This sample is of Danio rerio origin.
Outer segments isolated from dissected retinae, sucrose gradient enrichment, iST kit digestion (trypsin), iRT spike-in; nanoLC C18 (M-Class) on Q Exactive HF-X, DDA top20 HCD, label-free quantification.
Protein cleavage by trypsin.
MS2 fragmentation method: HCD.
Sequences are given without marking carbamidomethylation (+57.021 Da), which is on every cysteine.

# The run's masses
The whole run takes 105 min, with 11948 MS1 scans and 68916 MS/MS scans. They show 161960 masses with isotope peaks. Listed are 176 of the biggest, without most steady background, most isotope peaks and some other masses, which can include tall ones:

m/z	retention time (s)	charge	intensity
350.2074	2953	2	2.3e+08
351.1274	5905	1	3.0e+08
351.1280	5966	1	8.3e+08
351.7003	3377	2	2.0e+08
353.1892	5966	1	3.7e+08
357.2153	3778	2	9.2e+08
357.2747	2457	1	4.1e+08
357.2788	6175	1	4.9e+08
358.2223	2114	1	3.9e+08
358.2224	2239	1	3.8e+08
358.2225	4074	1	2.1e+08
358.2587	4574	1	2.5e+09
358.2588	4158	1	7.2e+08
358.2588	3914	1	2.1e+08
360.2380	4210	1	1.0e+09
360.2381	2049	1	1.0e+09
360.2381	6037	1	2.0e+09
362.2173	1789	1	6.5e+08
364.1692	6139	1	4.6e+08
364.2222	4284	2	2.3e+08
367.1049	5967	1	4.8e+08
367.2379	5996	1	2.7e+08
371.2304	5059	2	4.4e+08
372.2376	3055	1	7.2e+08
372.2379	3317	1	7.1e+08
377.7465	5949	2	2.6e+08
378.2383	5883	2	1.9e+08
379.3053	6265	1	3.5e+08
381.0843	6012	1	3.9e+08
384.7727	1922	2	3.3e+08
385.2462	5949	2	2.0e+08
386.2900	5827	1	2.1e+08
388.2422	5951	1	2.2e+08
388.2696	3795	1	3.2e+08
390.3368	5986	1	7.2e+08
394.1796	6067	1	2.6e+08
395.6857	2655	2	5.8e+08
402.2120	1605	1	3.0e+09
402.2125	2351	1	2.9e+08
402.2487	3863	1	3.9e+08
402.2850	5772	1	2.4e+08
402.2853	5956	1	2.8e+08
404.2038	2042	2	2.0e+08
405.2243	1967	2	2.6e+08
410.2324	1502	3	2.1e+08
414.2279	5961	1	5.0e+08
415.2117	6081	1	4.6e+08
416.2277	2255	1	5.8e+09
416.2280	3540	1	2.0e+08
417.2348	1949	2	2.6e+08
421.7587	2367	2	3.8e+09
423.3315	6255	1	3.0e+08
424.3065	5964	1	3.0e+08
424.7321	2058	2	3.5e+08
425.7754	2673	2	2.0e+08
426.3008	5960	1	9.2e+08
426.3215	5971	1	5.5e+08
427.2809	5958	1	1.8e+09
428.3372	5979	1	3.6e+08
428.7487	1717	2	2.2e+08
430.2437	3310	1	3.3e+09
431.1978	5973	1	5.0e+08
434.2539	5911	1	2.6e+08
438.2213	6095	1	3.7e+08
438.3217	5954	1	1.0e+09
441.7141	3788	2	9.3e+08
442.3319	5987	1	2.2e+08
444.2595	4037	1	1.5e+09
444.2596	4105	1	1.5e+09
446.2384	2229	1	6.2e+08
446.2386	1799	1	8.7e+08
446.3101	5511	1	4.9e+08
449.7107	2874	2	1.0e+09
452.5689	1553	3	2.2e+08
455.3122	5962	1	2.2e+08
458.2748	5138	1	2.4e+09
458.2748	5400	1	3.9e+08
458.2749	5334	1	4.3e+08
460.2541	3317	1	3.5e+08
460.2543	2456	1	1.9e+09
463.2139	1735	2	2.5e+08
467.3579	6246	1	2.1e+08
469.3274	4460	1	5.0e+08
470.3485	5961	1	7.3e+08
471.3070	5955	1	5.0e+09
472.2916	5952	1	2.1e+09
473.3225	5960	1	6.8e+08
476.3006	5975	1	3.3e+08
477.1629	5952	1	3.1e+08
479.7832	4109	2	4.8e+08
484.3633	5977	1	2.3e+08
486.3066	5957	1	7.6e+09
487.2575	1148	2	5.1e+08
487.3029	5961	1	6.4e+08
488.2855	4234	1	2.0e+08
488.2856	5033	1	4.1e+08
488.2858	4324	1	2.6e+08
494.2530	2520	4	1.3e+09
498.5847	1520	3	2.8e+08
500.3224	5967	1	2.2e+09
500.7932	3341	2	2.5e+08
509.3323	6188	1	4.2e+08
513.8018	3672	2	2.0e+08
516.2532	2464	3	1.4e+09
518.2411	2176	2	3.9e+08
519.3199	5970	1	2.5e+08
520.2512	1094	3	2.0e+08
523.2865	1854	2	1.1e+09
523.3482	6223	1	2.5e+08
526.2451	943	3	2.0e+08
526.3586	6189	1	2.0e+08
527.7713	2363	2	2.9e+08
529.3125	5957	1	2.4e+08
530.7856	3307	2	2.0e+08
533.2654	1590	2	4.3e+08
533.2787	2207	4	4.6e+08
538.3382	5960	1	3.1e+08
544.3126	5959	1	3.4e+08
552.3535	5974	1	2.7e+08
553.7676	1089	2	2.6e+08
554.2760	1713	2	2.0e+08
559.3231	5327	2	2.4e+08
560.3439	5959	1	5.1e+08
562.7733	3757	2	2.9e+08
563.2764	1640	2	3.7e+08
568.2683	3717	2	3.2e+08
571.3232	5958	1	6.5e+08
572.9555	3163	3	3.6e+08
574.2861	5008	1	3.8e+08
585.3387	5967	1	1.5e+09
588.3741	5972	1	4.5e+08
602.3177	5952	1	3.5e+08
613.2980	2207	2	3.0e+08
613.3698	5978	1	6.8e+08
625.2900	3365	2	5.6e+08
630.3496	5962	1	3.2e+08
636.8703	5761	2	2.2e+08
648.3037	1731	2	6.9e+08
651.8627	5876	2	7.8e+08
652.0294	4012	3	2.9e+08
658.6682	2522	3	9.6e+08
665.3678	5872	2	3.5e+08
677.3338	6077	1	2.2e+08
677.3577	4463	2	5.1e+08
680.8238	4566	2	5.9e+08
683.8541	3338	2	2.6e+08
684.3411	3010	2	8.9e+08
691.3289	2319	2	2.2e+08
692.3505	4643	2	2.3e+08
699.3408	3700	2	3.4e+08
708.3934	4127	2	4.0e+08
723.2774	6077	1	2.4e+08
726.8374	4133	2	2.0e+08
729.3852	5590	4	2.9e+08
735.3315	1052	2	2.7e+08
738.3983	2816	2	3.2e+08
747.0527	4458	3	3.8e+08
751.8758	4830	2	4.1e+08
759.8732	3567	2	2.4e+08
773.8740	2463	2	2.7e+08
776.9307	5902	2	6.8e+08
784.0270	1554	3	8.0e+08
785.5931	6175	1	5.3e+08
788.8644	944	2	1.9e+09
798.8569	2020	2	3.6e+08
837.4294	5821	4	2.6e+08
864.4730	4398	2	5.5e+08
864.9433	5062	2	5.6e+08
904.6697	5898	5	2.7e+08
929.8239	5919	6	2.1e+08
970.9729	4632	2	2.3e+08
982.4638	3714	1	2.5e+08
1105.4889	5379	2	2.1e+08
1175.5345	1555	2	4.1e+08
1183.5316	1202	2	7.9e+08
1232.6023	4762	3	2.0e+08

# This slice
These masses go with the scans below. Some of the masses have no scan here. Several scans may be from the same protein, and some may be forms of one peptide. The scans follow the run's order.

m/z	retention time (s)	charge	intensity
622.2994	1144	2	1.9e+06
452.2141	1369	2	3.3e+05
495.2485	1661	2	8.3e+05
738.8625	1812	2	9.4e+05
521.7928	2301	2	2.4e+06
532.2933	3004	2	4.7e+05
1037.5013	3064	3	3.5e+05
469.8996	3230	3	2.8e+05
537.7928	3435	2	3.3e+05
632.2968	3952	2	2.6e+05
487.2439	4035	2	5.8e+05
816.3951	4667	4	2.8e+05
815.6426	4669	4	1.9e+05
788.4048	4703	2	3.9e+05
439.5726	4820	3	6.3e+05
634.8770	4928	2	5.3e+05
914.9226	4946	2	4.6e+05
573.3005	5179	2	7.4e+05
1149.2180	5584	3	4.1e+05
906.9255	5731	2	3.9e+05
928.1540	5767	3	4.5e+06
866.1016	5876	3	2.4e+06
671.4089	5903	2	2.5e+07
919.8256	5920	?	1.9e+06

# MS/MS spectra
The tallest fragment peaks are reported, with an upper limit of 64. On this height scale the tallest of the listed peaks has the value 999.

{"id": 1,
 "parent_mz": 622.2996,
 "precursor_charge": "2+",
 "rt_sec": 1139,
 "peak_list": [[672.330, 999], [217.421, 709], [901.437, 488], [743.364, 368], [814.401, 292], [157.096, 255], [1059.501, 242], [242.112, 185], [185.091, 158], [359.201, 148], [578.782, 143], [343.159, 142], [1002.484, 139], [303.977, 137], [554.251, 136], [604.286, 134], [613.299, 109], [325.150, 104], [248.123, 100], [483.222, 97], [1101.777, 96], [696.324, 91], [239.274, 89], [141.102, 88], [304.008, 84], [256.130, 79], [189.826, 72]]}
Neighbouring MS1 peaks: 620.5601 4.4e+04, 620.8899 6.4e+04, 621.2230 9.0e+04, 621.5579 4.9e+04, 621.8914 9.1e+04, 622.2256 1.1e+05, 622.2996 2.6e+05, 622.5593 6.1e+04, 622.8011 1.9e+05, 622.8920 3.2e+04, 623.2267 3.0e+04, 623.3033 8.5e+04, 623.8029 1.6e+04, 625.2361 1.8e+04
Assigned peaks: y3 +PSR = 359.201, y6 +PSE = 672.330, y7 +A = 743.364, y8 +A = 814.401, y9 +S = 901.437, y10 +T = 1002.484, y11 +G = 1059.501, y12^2 +P = 578.782, b2 +SP = 185.091, b3 +G = 242.112, b4 +T = 343.159, b4-H2O = 325.150, b6-H2O = 483.222, b7-H2O = 554.251, a2 = 157.096, int(PGT) = 256.130
ID: SPGTSAAPSEPSR
Assignment confidence: 99%

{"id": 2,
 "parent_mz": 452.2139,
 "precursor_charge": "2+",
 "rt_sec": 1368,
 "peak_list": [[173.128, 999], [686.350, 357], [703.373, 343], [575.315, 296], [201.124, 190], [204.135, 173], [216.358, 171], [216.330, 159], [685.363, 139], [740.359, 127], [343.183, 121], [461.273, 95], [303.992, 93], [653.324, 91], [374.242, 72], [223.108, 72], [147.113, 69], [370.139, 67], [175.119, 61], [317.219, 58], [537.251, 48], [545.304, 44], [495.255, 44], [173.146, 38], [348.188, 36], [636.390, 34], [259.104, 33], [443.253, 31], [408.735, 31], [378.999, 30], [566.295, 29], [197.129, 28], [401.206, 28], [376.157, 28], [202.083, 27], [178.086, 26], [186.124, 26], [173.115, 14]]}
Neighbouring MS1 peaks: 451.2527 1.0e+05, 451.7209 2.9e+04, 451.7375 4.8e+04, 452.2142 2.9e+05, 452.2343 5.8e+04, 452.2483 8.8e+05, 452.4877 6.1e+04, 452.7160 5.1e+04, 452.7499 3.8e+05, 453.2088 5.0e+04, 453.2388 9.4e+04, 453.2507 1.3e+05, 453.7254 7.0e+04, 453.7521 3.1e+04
Assigned peaks: y1 +K = 147.113, y3 +SN = 348.188, y4 +F = 495.255, y5 +A = 566.295, y6 +S = 653.324, y7 +S = 740.359, a2 = 223.108
ID: YSSAFSNK
Assignment confidence: 90%
Likely also present: SLQNSGLGK, 2+, precursor 452.25. Ions: b2 = 201.124, y2 = 204.135, y3 = 317.219, y4 = 374.242, y5 = 461.273, y6 = 575.315, y7 = 703.373

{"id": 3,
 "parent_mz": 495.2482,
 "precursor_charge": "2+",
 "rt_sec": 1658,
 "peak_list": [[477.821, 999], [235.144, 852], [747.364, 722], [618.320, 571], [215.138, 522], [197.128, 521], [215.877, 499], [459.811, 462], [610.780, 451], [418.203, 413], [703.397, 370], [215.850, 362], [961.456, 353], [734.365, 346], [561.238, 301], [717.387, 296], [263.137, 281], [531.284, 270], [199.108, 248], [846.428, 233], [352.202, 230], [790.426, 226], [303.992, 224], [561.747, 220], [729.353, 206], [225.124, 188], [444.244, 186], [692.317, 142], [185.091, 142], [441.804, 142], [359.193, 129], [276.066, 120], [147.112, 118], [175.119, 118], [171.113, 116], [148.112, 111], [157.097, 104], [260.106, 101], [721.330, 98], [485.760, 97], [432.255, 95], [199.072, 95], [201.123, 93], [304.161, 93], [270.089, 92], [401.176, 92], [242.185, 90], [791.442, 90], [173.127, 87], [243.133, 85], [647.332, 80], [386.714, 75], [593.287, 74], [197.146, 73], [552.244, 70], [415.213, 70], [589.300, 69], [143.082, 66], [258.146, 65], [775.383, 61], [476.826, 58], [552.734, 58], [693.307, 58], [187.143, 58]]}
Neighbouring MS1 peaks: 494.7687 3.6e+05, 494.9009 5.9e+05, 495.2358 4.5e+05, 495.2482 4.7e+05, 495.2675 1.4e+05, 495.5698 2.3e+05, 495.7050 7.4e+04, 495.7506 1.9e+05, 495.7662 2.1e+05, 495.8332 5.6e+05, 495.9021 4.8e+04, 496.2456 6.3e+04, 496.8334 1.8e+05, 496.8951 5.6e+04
Assigned peaks: y1 +R = 175.119, y2 +E = 304.161, y3 +N = 418.203, y4 +L = 531.284, y5 +S = 618.320, y6 +E = 747.364, b2 +EI = 243.133, y3-NH3 = 401.176, y6-H2O = 729.353, b2-H2O = 225.124, a2 = 215.138
ID: EIESLNER
Assignment confidence: 99%
Likely also present: VYVCDEGVEREK, 3+, precursor 494.90. Ions: y1 = 147.112, b2 = 263.137, y3 = 432.255, y6 = 717.387, y7 = 846.428, y8 = 961.456

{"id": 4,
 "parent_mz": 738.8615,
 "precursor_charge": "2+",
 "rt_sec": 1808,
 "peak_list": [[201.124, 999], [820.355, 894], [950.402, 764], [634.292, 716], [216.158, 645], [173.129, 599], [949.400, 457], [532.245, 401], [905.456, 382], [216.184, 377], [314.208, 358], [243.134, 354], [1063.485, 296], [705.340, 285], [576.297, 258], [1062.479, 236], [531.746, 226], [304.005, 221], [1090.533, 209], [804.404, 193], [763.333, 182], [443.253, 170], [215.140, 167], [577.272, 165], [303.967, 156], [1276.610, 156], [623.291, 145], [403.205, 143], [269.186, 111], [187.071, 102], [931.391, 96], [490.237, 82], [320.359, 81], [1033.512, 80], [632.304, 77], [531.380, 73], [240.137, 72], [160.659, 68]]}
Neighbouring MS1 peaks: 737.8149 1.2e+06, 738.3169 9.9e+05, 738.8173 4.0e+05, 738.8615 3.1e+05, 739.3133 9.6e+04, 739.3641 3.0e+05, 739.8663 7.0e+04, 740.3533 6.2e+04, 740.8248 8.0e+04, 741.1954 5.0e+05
Assigned peaks: y6 = 576.297, y7 +E = 705.340, y8 +V = 804.404, y9 +T = 905.456, y10 +Q = 1033.512, y11 +G = 1090.533, b2 +LS = 201.124, b3-H2O = 240.137, a2 = 173.129
ID: LSGEGQTVEGGDLSK
Assignment confidence: 99%

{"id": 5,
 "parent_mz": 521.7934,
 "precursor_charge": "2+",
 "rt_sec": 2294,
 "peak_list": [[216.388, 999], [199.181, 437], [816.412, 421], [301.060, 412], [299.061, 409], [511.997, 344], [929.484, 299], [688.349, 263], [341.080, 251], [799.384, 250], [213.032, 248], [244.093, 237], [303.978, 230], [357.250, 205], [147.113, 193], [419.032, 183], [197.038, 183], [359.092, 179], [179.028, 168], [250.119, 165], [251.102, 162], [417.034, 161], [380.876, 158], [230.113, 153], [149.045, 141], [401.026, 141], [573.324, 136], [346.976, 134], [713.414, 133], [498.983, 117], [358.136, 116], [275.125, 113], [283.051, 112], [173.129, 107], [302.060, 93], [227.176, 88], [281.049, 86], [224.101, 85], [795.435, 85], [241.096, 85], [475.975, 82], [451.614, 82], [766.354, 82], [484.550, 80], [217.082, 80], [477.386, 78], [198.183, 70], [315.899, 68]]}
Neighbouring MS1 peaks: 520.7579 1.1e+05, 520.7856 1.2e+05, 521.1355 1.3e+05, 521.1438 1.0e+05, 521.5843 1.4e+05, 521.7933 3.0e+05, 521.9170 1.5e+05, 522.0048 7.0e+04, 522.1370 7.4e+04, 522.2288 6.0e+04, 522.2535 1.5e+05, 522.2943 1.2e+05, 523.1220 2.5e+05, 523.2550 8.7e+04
Assigned peaks: y1 +K = 147.113, y3 +PI = 357.250, y5 +DT = 573.324, y6 +D = 688.349, y7 +Q = 816.412, b2 +IL = 227.176, y7-NH3 = 799.384, b7-NH3 = 766.354, a2 = 199.181
ID: ILQDDTPIK
Assignment confidence: 99%

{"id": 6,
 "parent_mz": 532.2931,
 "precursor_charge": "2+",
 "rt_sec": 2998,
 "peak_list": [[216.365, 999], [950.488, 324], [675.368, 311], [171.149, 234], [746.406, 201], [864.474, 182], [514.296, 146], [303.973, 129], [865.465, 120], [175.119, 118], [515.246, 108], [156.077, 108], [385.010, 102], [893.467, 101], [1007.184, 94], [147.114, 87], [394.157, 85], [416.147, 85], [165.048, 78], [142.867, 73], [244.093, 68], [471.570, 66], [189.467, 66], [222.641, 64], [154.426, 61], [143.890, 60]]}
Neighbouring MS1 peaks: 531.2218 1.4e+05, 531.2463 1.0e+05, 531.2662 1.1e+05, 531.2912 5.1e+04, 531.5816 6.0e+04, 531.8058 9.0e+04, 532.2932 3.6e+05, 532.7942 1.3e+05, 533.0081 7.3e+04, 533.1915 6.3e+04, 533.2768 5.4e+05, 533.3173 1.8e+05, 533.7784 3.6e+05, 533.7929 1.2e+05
Assigned peaks: y1 +K = 147.114, y6 = 675.368, y7 +A = 746.406, y8 +F = 893.467, y9 +G = 950.488
ID: IGFASEQLAK
Assignment confidence: 99%

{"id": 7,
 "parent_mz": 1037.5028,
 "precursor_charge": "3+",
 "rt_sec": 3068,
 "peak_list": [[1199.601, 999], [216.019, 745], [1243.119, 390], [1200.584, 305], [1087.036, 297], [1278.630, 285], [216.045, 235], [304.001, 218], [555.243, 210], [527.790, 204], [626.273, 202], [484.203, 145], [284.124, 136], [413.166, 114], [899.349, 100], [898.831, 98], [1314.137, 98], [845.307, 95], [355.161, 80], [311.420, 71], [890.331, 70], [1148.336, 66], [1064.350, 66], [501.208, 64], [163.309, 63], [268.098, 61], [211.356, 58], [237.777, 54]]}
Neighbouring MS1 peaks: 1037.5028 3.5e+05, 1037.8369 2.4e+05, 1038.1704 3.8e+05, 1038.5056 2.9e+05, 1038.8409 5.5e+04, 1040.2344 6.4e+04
Assigned peaks: y9^2 = 527.790, y22^2 = 1087.036, y25^2 +PGA = 1199.601, y26^2 +S = 1243.119, y27^2 +A = 1278.630, y28^2 +A = 1314.137, b4 = 413.166, b5 +A = 484.203, b6 +A = 555.243, b7 +A = 626.273, int(APD) = 284.124, int(APDA) = 355.161
ID: [Acetyl]-SAPDAAASPGAPGAPEGEGGAPAQPPNLTSNRR
Assignment confidence: 60%

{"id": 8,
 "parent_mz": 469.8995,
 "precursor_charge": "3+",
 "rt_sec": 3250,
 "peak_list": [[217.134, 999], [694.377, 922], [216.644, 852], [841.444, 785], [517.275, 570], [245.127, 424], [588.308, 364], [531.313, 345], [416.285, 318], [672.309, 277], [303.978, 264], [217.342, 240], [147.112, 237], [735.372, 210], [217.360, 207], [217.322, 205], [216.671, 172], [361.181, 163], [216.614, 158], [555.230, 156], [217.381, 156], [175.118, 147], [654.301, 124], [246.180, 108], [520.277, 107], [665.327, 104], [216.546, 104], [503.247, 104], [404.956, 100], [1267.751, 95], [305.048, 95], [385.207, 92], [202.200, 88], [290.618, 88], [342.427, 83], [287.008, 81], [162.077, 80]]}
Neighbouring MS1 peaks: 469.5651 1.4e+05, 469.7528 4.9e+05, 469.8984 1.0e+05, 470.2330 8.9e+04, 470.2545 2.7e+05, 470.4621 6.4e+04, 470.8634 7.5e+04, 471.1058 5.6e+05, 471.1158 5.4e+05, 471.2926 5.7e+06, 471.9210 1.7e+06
Assigned peaks: no assignments
ID: unassigned

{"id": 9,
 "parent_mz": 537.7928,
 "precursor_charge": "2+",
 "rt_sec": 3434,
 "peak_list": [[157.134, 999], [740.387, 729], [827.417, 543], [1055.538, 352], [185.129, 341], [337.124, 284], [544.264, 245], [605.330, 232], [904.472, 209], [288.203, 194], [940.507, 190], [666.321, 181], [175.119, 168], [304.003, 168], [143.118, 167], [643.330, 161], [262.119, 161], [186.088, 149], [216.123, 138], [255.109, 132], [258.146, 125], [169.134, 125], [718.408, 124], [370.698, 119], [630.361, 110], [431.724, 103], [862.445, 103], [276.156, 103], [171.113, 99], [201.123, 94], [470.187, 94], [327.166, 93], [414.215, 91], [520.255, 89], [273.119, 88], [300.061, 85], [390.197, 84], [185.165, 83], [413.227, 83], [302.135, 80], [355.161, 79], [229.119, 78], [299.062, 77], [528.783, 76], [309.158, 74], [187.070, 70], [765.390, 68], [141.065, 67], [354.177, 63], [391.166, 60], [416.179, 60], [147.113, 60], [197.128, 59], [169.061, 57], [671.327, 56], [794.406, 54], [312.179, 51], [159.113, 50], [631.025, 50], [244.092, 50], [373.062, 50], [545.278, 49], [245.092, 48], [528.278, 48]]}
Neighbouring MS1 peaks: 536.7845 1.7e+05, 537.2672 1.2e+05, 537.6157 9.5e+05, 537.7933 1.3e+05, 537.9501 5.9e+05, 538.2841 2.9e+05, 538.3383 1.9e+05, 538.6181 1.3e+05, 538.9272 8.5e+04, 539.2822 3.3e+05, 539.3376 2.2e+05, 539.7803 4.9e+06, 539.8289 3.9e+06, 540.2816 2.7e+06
Assigned peaks: y1 +R = 175.119, y2 +I = 288.203, y5 +TTD = 605.330, y6 +I = 718.408, y8 +GE = 904.472, b2 +GL = 171.113, a2 = 143.118, precursor-H2O^2 = 528.783
ID: GLGEITTDIR
Assignment confidence: 90%

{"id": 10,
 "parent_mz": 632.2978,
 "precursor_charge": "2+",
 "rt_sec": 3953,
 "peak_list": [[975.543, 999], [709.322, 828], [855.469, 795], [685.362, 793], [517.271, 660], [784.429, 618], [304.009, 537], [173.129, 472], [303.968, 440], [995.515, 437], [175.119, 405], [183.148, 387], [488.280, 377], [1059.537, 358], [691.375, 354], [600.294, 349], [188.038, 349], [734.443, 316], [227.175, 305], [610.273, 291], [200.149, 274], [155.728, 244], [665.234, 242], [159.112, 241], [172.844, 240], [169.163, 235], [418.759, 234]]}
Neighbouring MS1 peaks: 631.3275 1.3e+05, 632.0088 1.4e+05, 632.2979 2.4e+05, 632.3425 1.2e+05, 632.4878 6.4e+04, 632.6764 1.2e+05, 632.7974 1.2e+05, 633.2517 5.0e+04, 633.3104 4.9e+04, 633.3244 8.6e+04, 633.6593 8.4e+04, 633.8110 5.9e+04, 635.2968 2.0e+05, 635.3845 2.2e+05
Assigned peaks: y1 +R = 175.119, y5 = 685.362, y6 +V = 784.429, y7 +A = 855.469, y9 +GM[Oxidation] = 1059.537, precursor-CH4SO^2 = 600.294
ID: GM[Oxidation]GM[Oxidation]AVSYLFR
Assignment confidence: 90%

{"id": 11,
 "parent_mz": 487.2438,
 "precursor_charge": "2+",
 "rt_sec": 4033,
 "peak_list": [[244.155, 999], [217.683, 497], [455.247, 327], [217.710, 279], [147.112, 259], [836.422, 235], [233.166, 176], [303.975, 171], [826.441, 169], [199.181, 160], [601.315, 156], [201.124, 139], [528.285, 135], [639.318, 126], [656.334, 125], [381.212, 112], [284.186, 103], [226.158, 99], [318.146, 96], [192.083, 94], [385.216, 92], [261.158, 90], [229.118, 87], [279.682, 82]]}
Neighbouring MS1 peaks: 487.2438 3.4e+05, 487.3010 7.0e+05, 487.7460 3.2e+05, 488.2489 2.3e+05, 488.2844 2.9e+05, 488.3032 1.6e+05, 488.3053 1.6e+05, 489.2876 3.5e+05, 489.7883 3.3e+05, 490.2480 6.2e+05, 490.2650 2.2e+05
Assigned peaks: y1 +K = 147.112, y3 +SF = 381.212, y4 +F = 528.285, y5 +Q = 656.334, y6^2 +L = 385.216, y7 +G = 826.441, b3 +M[Oxidation]GL = 318.146, y5-NH3 = 639.318, precursor-CH4SO^2 = 455.247
ID: M[Oxidation]GLQFSFK
Assignment confidence: 99%

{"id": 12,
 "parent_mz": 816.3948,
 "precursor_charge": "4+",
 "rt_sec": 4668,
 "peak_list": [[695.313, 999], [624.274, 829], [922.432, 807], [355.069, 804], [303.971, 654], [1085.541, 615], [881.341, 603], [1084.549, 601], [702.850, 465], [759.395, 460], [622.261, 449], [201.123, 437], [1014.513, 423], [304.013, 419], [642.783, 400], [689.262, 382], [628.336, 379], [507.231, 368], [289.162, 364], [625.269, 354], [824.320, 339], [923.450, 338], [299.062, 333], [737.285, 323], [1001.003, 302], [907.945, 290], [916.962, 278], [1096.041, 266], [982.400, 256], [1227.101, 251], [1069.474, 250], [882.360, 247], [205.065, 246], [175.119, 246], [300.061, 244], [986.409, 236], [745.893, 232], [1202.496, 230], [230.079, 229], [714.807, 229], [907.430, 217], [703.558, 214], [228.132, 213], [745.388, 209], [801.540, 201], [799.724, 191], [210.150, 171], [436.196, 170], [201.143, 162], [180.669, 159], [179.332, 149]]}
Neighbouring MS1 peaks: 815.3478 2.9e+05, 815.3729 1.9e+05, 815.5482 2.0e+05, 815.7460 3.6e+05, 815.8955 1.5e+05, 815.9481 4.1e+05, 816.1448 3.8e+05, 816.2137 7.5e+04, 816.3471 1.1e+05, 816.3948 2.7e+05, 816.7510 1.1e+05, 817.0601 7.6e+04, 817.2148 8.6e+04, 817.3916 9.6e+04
Assigned peaks: y1 +R = 175.119, y2 +N = 289.162, y5 +GYD = 624.274, y6 +A = 695.313, y9 +GGL = 922.432, y10 +M[Oxidation] = 1069.474, b9 = 1084.549, b18^2 = 1014.513, b19^2 +Y = 1096.041, b16-NH3^2 = 907.945
ID: IYNLSQHLDPHLSPESPVYM[Oxidation]GGLAGYDNR selected as M+3
Assignment confidence: 90%

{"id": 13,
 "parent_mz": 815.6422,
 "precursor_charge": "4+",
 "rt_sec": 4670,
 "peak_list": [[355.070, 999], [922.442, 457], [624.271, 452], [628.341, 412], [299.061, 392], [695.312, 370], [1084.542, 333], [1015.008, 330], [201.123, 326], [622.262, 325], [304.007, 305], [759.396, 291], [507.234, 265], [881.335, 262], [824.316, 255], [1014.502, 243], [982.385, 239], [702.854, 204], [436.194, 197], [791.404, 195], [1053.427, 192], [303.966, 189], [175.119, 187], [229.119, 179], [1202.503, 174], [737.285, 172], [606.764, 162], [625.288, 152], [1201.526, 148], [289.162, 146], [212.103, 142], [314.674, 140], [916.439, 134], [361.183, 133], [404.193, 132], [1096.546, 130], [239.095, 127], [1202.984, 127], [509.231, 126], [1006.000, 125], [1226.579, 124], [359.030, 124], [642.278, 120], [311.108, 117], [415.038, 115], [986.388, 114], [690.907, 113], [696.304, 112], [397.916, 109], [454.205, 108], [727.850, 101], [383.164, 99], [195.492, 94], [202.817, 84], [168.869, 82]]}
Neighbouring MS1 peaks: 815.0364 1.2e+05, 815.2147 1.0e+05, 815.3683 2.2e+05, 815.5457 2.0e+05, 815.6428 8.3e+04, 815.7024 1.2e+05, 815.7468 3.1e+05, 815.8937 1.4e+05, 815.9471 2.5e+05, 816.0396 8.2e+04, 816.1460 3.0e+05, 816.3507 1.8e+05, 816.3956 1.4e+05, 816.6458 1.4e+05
Assigned peaks: y1 +R = 175.119, y2 +N = 289.162, y3 +D = 404.193, y5 +GY = 624.271, y6 +A = 695.312, y9 +GGL = 922.442, b9 = 1084.542, b16^2 = 916.439, b18^2 +PV = 1014.502, b22^2 = 1226.579, b18-NH3^2 = 1006.000, b18^2 iso1 = 1015.008
ID: IYNLSQHLDPHLSPESPVYM[Oxidation]GGLAGYDNR
Assignment confidence: 90%

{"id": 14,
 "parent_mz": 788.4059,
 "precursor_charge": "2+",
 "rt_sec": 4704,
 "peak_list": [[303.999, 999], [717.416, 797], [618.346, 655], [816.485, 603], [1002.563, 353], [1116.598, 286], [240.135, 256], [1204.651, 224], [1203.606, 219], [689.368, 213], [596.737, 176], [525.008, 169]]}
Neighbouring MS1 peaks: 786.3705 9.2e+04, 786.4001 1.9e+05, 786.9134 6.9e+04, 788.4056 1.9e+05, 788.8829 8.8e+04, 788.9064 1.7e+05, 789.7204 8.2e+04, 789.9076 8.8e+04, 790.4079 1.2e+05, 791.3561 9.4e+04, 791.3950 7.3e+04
Assigned peaks: y6 = 618.346, y7 +V = 717.416, y8 +V = 816.485, y9 +W = 1002.563, y10 +N = 1116.598, b3-H2O = 240.135
ID: GSLDSNWVVGATLEK
Assignment confidence: 90%

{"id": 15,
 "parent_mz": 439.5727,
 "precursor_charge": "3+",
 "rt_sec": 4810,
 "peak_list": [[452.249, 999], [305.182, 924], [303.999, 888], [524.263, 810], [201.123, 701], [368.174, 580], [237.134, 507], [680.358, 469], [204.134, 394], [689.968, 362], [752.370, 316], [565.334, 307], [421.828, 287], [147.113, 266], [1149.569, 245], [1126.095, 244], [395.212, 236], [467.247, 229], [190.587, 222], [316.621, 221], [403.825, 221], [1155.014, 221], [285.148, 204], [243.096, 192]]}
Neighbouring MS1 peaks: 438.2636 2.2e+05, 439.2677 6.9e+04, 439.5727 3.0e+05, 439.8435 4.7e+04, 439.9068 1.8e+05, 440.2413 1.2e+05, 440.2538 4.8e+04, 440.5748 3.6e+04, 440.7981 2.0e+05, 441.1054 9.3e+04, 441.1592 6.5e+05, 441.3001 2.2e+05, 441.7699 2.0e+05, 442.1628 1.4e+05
Assigned peaks: y1 +K = 147.113, y2 +G = 204.134, y3 +T = 305.182, y4 +F = 452.249, y5 +I = 565.334, y6 +D = 680.358, b2 +VH = 237.134, b3 +M = 368.174, b4 +V = 467.247, b5 +G = 524.263, b7 +ID = 752.370
ID: VHMVGIDIFTGK
Assignment confidence: 99%

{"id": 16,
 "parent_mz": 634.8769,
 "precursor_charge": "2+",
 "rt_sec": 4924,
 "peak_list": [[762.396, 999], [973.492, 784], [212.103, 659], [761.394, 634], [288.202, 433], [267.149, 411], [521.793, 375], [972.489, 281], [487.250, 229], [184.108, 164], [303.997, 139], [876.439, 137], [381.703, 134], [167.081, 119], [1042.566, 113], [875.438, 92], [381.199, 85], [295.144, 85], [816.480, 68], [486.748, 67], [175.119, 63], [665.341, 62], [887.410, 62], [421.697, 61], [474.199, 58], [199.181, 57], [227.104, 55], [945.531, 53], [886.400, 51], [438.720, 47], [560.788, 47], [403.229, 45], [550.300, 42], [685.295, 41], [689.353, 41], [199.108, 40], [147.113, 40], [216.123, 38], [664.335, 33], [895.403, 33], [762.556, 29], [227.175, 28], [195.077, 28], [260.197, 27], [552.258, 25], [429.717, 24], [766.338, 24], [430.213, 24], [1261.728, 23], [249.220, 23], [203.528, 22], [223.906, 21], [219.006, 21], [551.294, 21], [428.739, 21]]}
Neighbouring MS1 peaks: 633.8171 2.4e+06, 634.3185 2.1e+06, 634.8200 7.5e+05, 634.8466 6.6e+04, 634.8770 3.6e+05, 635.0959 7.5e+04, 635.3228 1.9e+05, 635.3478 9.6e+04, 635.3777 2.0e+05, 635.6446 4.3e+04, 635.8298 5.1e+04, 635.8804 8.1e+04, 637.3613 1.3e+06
Assigned peaks: y1 +K = 147.113, y2 +L = 260.197, y7 = 816.480, y8 +E = 945.531, y9 +P = 1042.566, y9^2 = 521.793, b2 +LL = 227.175, a2 = 199.181
ID: LLPEEVNTLLK
Assignment confidence: 90%
Likely also present: FFPNPNFDLR, 2+, precursor 633.82. Ions: y1 = 175.119, y2 = 288.202, b2 = 295.144, y3 = 403.229, y4 = 550.300, y6 = 761.394, y7 = 875.438, y8 = 972.489

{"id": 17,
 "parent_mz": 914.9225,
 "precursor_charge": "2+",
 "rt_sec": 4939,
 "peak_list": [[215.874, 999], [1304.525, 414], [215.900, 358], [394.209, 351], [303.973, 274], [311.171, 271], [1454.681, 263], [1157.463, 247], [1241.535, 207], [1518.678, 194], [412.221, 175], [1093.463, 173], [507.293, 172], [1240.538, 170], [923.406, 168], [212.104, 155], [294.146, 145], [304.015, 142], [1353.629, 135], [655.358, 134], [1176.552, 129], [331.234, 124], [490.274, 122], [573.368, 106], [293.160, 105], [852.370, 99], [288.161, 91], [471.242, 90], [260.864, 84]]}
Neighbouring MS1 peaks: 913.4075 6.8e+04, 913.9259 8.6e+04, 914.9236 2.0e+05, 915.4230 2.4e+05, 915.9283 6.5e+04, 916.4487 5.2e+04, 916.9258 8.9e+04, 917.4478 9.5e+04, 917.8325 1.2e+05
Assigned peaks: y6 = 852.370, y7 +A = 923.406, y9 +SM[Oxidation] = 1157.463, y10 +F = 1304.525, y12 +TI = 1518.678, b2 +NP = 212.104, b3 +V = 311.171, b4 +T = 412.221, y10-CH4SO = 1240.538, y11-CH4SO = 1353.629, y12-CH4SO = 1454.681, b3-H2O = 293.160, b3-NH3 = 294.146, b4-H2O = 394.209, b5-H2O = 507.293, y10-CH4SO iso1 = 1241.535
ID: NPVTIFSM[Oxidation]ATNEM[Oxidation]WR
Assignment confidence: 99%

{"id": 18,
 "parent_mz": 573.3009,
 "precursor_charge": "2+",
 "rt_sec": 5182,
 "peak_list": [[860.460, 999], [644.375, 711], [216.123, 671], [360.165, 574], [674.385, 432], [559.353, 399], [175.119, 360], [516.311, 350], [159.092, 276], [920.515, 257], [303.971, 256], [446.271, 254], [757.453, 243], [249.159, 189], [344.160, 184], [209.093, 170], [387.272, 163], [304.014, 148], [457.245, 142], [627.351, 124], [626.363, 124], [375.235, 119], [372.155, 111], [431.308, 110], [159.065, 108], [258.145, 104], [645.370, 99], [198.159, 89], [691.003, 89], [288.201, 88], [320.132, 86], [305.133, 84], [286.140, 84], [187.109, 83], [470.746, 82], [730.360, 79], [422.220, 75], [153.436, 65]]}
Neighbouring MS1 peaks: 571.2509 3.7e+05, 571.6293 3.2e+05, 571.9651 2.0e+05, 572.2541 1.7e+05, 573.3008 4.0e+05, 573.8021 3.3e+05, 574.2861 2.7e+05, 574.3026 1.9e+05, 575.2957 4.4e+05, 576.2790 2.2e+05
Assigned peaks: y1 +R = 175.119, y3 +VT = 375.235, y4 +A = 446.271, y5 +L = 559.353, y6 +D = 674.385, y7 +W = 860.460, b3 +DGI = 286.140, y7-NH3^2 = 422.220, a3 = 258.145, imm(W) = 159.092
ID: DGIWDLAVTR
Assignment confidence: 99%

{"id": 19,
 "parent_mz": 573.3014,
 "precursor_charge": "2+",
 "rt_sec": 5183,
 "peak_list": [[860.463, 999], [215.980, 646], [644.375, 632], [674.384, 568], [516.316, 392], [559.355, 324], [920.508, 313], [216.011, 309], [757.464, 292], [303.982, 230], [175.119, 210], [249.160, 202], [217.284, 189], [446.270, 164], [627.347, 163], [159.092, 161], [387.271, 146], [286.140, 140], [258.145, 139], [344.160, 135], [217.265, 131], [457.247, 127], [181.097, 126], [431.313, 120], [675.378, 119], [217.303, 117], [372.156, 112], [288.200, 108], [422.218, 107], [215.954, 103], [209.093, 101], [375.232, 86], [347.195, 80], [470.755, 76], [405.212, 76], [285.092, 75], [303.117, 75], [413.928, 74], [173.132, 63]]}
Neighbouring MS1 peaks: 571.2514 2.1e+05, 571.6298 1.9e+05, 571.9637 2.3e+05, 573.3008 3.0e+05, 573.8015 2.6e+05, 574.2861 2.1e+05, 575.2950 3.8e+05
The same precursor as scan 18 and at about the same time. The peaks in common include that scan's b3, y1, y3, y4, y5, y6 and y7.
Assigned peaks: y1 +R = 175.119, y3 +VT = 375.232, y4 +A = 446.270, y5 +L = 559.355, y6 +D = 674.384, y7 +W = 860.463, b3 +DGI = 286.140, y7-NH3^2 = 422.218, a3 = 258.145, imm(W) = 159.092
ID: DGIWDLAVTR
Assignment confidence: 99%

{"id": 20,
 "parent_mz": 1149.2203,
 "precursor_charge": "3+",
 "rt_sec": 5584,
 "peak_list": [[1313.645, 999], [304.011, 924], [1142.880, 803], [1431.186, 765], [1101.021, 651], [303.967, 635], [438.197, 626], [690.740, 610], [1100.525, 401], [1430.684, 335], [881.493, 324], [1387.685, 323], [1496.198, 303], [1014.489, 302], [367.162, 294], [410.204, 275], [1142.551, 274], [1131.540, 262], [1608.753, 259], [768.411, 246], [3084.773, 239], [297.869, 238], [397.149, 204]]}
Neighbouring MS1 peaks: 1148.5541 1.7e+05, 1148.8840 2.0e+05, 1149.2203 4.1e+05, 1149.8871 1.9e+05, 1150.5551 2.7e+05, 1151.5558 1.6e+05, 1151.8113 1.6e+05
Assigned peaks: y6 = 768.411, y7 +I = 881.493, y20^2 = 1100.525, y24^2 = 1313.645, y26^2 +SF = 1430.684, b10 = 1014.489, b4-NH3 = 367.162, b5-NH3 = 438.197, precursor-H2O^3 = 1142.551, precursor-NH3^3 = 1142.880, y20^2 iso1 = 1101.021, y26^2 iso1 = 1431.186
ID: QTGPAESFPVMVGDM[Oxidation]DNTGSLNAQVIHQLTNR selected as M+2
Assignment confidence: 60%

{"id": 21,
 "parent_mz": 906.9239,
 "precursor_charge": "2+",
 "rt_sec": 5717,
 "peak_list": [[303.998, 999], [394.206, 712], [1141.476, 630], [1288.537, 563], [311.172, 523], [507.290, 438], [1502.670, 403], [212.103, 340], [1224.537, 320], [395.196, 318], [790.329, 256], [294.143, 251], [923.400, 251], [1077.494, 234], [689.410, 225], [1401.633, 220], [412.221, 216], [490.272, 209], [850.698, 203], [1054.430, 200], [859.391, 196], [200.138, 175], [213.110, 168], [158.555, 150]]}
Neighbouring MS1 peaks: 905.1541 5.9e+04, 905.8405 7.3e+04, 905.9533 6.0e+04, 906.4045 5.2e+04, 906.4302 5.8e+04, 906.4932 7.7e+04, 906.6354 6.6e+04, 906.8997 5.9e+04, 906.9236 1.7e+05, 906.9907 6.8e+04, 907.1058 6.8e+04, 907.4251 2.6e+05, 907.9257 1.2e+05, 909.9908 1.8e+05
Against scan 17, the neutral mass is about 16.00 Da lighter. Recurring here: scan 17's b2, b3, b4 and y7. Shifted by that mass: scan 17's y9 to 1141.476, y10 to 1288.537, y12 to 1502.670.
Assigned peaks: y7 = 923.400, y8 +M = 1054.430, y9 +S = 1141.476, y10 +F = 1288.537, y11 +I = 1401.633, y12 +T = 1502.670, b2 +NP = 212.103, b3 +V = 311.172, b4 +T = 412.221, b3-NH3 = 294.143, b4-H2O = 394.206, b4-NH3 = 395.196, b5-H2O = 507.290
ID: NPVTIFSMATNEM[Oxidation]WR
Assignment confidence: 95%

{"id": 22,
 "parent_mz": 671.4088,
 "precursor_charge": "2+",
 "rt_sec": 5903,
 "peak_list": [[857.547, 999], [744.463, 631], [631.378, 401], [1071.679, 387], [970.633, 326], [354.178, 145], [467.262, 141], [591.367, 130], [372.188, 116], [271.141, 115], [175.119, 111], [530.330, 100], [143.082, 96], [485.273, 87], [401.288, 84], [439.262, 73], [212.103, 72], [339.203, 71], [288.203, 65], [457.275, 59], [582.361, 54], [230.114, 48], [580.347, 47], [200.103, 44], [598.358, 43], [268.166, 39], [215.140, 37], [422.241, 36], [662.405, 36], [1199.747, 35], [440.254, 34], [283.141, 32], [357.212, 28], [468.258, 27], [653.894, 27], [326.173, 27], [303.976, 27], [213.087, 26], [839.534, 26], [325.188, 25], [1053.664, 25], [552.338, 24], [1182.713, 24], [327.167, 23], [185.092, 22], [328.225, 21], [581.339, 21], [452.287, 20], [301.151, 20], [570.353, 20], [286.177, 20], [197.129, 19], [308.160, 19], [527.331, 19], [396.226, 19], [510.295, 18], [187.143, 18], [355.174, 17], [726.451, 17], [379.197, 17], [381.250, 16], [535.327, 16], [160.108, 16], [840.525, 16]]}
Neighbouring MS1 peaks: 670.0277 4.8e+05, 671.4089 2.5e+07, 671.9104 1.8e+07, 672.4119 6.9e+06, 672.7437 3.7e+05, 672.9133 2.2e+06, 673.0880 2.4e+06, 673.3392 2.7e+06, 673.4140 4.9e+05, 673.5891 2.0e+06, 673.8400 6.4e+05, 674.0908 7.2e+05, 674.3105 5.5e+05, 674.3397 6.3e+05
Assigned peaks: y1 +R = 175.119, y2 +I = 288.203, y3 +L = 401.288, y4 +E = 530.330, y5 +T = 631.378, y6 +L = 744.463, y7 +L = 857.547, y8 +L = 970.633, y9 +T = 1071.679, y10 +Q = 1199.747, b2 +AA = 143.082, b3 +Q = 271.141, b4 +T = 372.188, b5 +L = 485.273, b6 +L = 598.358, y6-H2O = 726.451, y7-H2O = 839.534, y7-NH3 = 840.525, y9-H2O = 1053.664, y10-NH3 = 1182.713, y10-H2O^2 = 591.367, b4-H2O = 354.178, b5-H2O = 467.262, b6-H2O = 580.347, a5 = 457.275, precursor-H2O^2 = 662.405, int(TL-CO) = 187.143, int(TL-H2O) = 197.129, int(AQ) = 200.103, int(QT-H2O) = 212.103, int(TL) = 215.140, int(QT) = 230.114, int(AQT-H2O) = 283.141, int(AQT) = 301.151, int(TLL) = 328.225
ID: AAQTLLLTELIR
Assignment confidence: 99%

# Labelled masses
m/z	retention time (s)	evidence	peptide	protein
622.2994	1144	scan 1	SPGTSAAPSEPSR	rad23aa
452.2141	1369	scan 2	YSSAFSNK	tusc3
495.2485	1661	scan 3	EIESLNER	wdr37
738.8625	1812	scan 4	LSGEGQTVEGGDLSK	wdr37
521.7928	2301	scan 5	ILQDDTPIK	rad23aa
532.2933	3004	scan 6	IGFASEQLAK	tusc3
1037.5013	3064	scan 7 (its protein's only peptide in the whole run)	[Acetyl]-SAPDAAASPGAPGAPEGEGGAPAQPPNLTSNRR (uncertain)	vamp1a, if the peptide is right (rests on one peptide)
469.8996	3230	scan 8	unknown	-
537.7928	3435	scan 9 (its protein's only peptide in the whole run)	GLGEITTDIR	msrab (rests on one peptide)
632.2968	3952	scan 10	GM[Oxidation]GM[Oxidation]AVSYLFR	ndufs8a
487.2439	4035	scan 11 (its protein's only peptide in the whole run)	M[Oxidation]GLQFSFK	lamp2 (rests on one peptide)
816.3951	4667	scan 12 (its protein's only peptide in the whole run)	IYNLSQHLDPHLSPESPVYM[Oxidation]GGLAGYDNR selected as M+3	Uncharacterized protein LOC793007 precursor (A4IG76) (rests on one peptide)
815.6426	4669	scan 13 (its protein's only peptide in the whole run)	IYNLSQHLDPHLSPESPVYM[Oxidation]GGLAGYDNR	Uncharacterized protein LOC793007 precursor (A4IG76) (rests on one peptide)
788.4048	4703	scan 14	GSLDSNWVVGATLEK	tomm40
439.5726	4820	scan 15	VHMVGIDIFTGK	eif5a2
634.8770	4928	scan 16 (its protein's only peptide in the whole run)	LLPEEVNTLLK	chchd1 (rests on one peptide)
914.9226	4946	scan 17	NPVTIFSM[Oxidation]ATNEM[Oxidation]WR	ssbp1
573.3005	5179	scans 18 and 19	DGIWDLAVTR	wdr37
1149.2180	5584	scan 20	QTGPAESFPVMVGDM[Oxidation]DNTGSLNAQVIHQLTNR selected as M+2 (uncertain)	tomm40, if the peptide is right
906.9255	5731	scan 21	NPVTIFSMATNEM[Oxidation]WR	ssbp1
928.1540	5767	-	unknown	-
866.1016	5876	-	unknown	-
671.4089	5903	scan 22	AAQTLLLTELIR	ndufs8a
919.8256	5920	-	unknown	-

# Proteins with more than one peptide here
- Scans 1 and 5: 2 peptides of UV excision repair protein RAD23 (rad23aa, Q6AXI3). These scans cover residues 52-60 and 79-91 of its 362 residues.
- Scans 2 and 6: 2 peptides of Tumor suppressor candidate 3 (tusc3, Q503W5). These scans cover residues 71-78 and 124-133 of its 300 residues.
- Scans 3, 4, 18 and 19: 3 peptides of WD repeat-containing protein 37 (wdr37, A0A8M3AVV6). These scans cover residues 82-104 and 185-194 of its 522 residues.
- Scans 10 and 22: 2 peptides of NADH dehydrogenase [ubiquinone] iron-sulfur protein 8, mitochondrial (ndufs8a, Q6P0T0). These scans cover residues 55-77 of its 210 residues.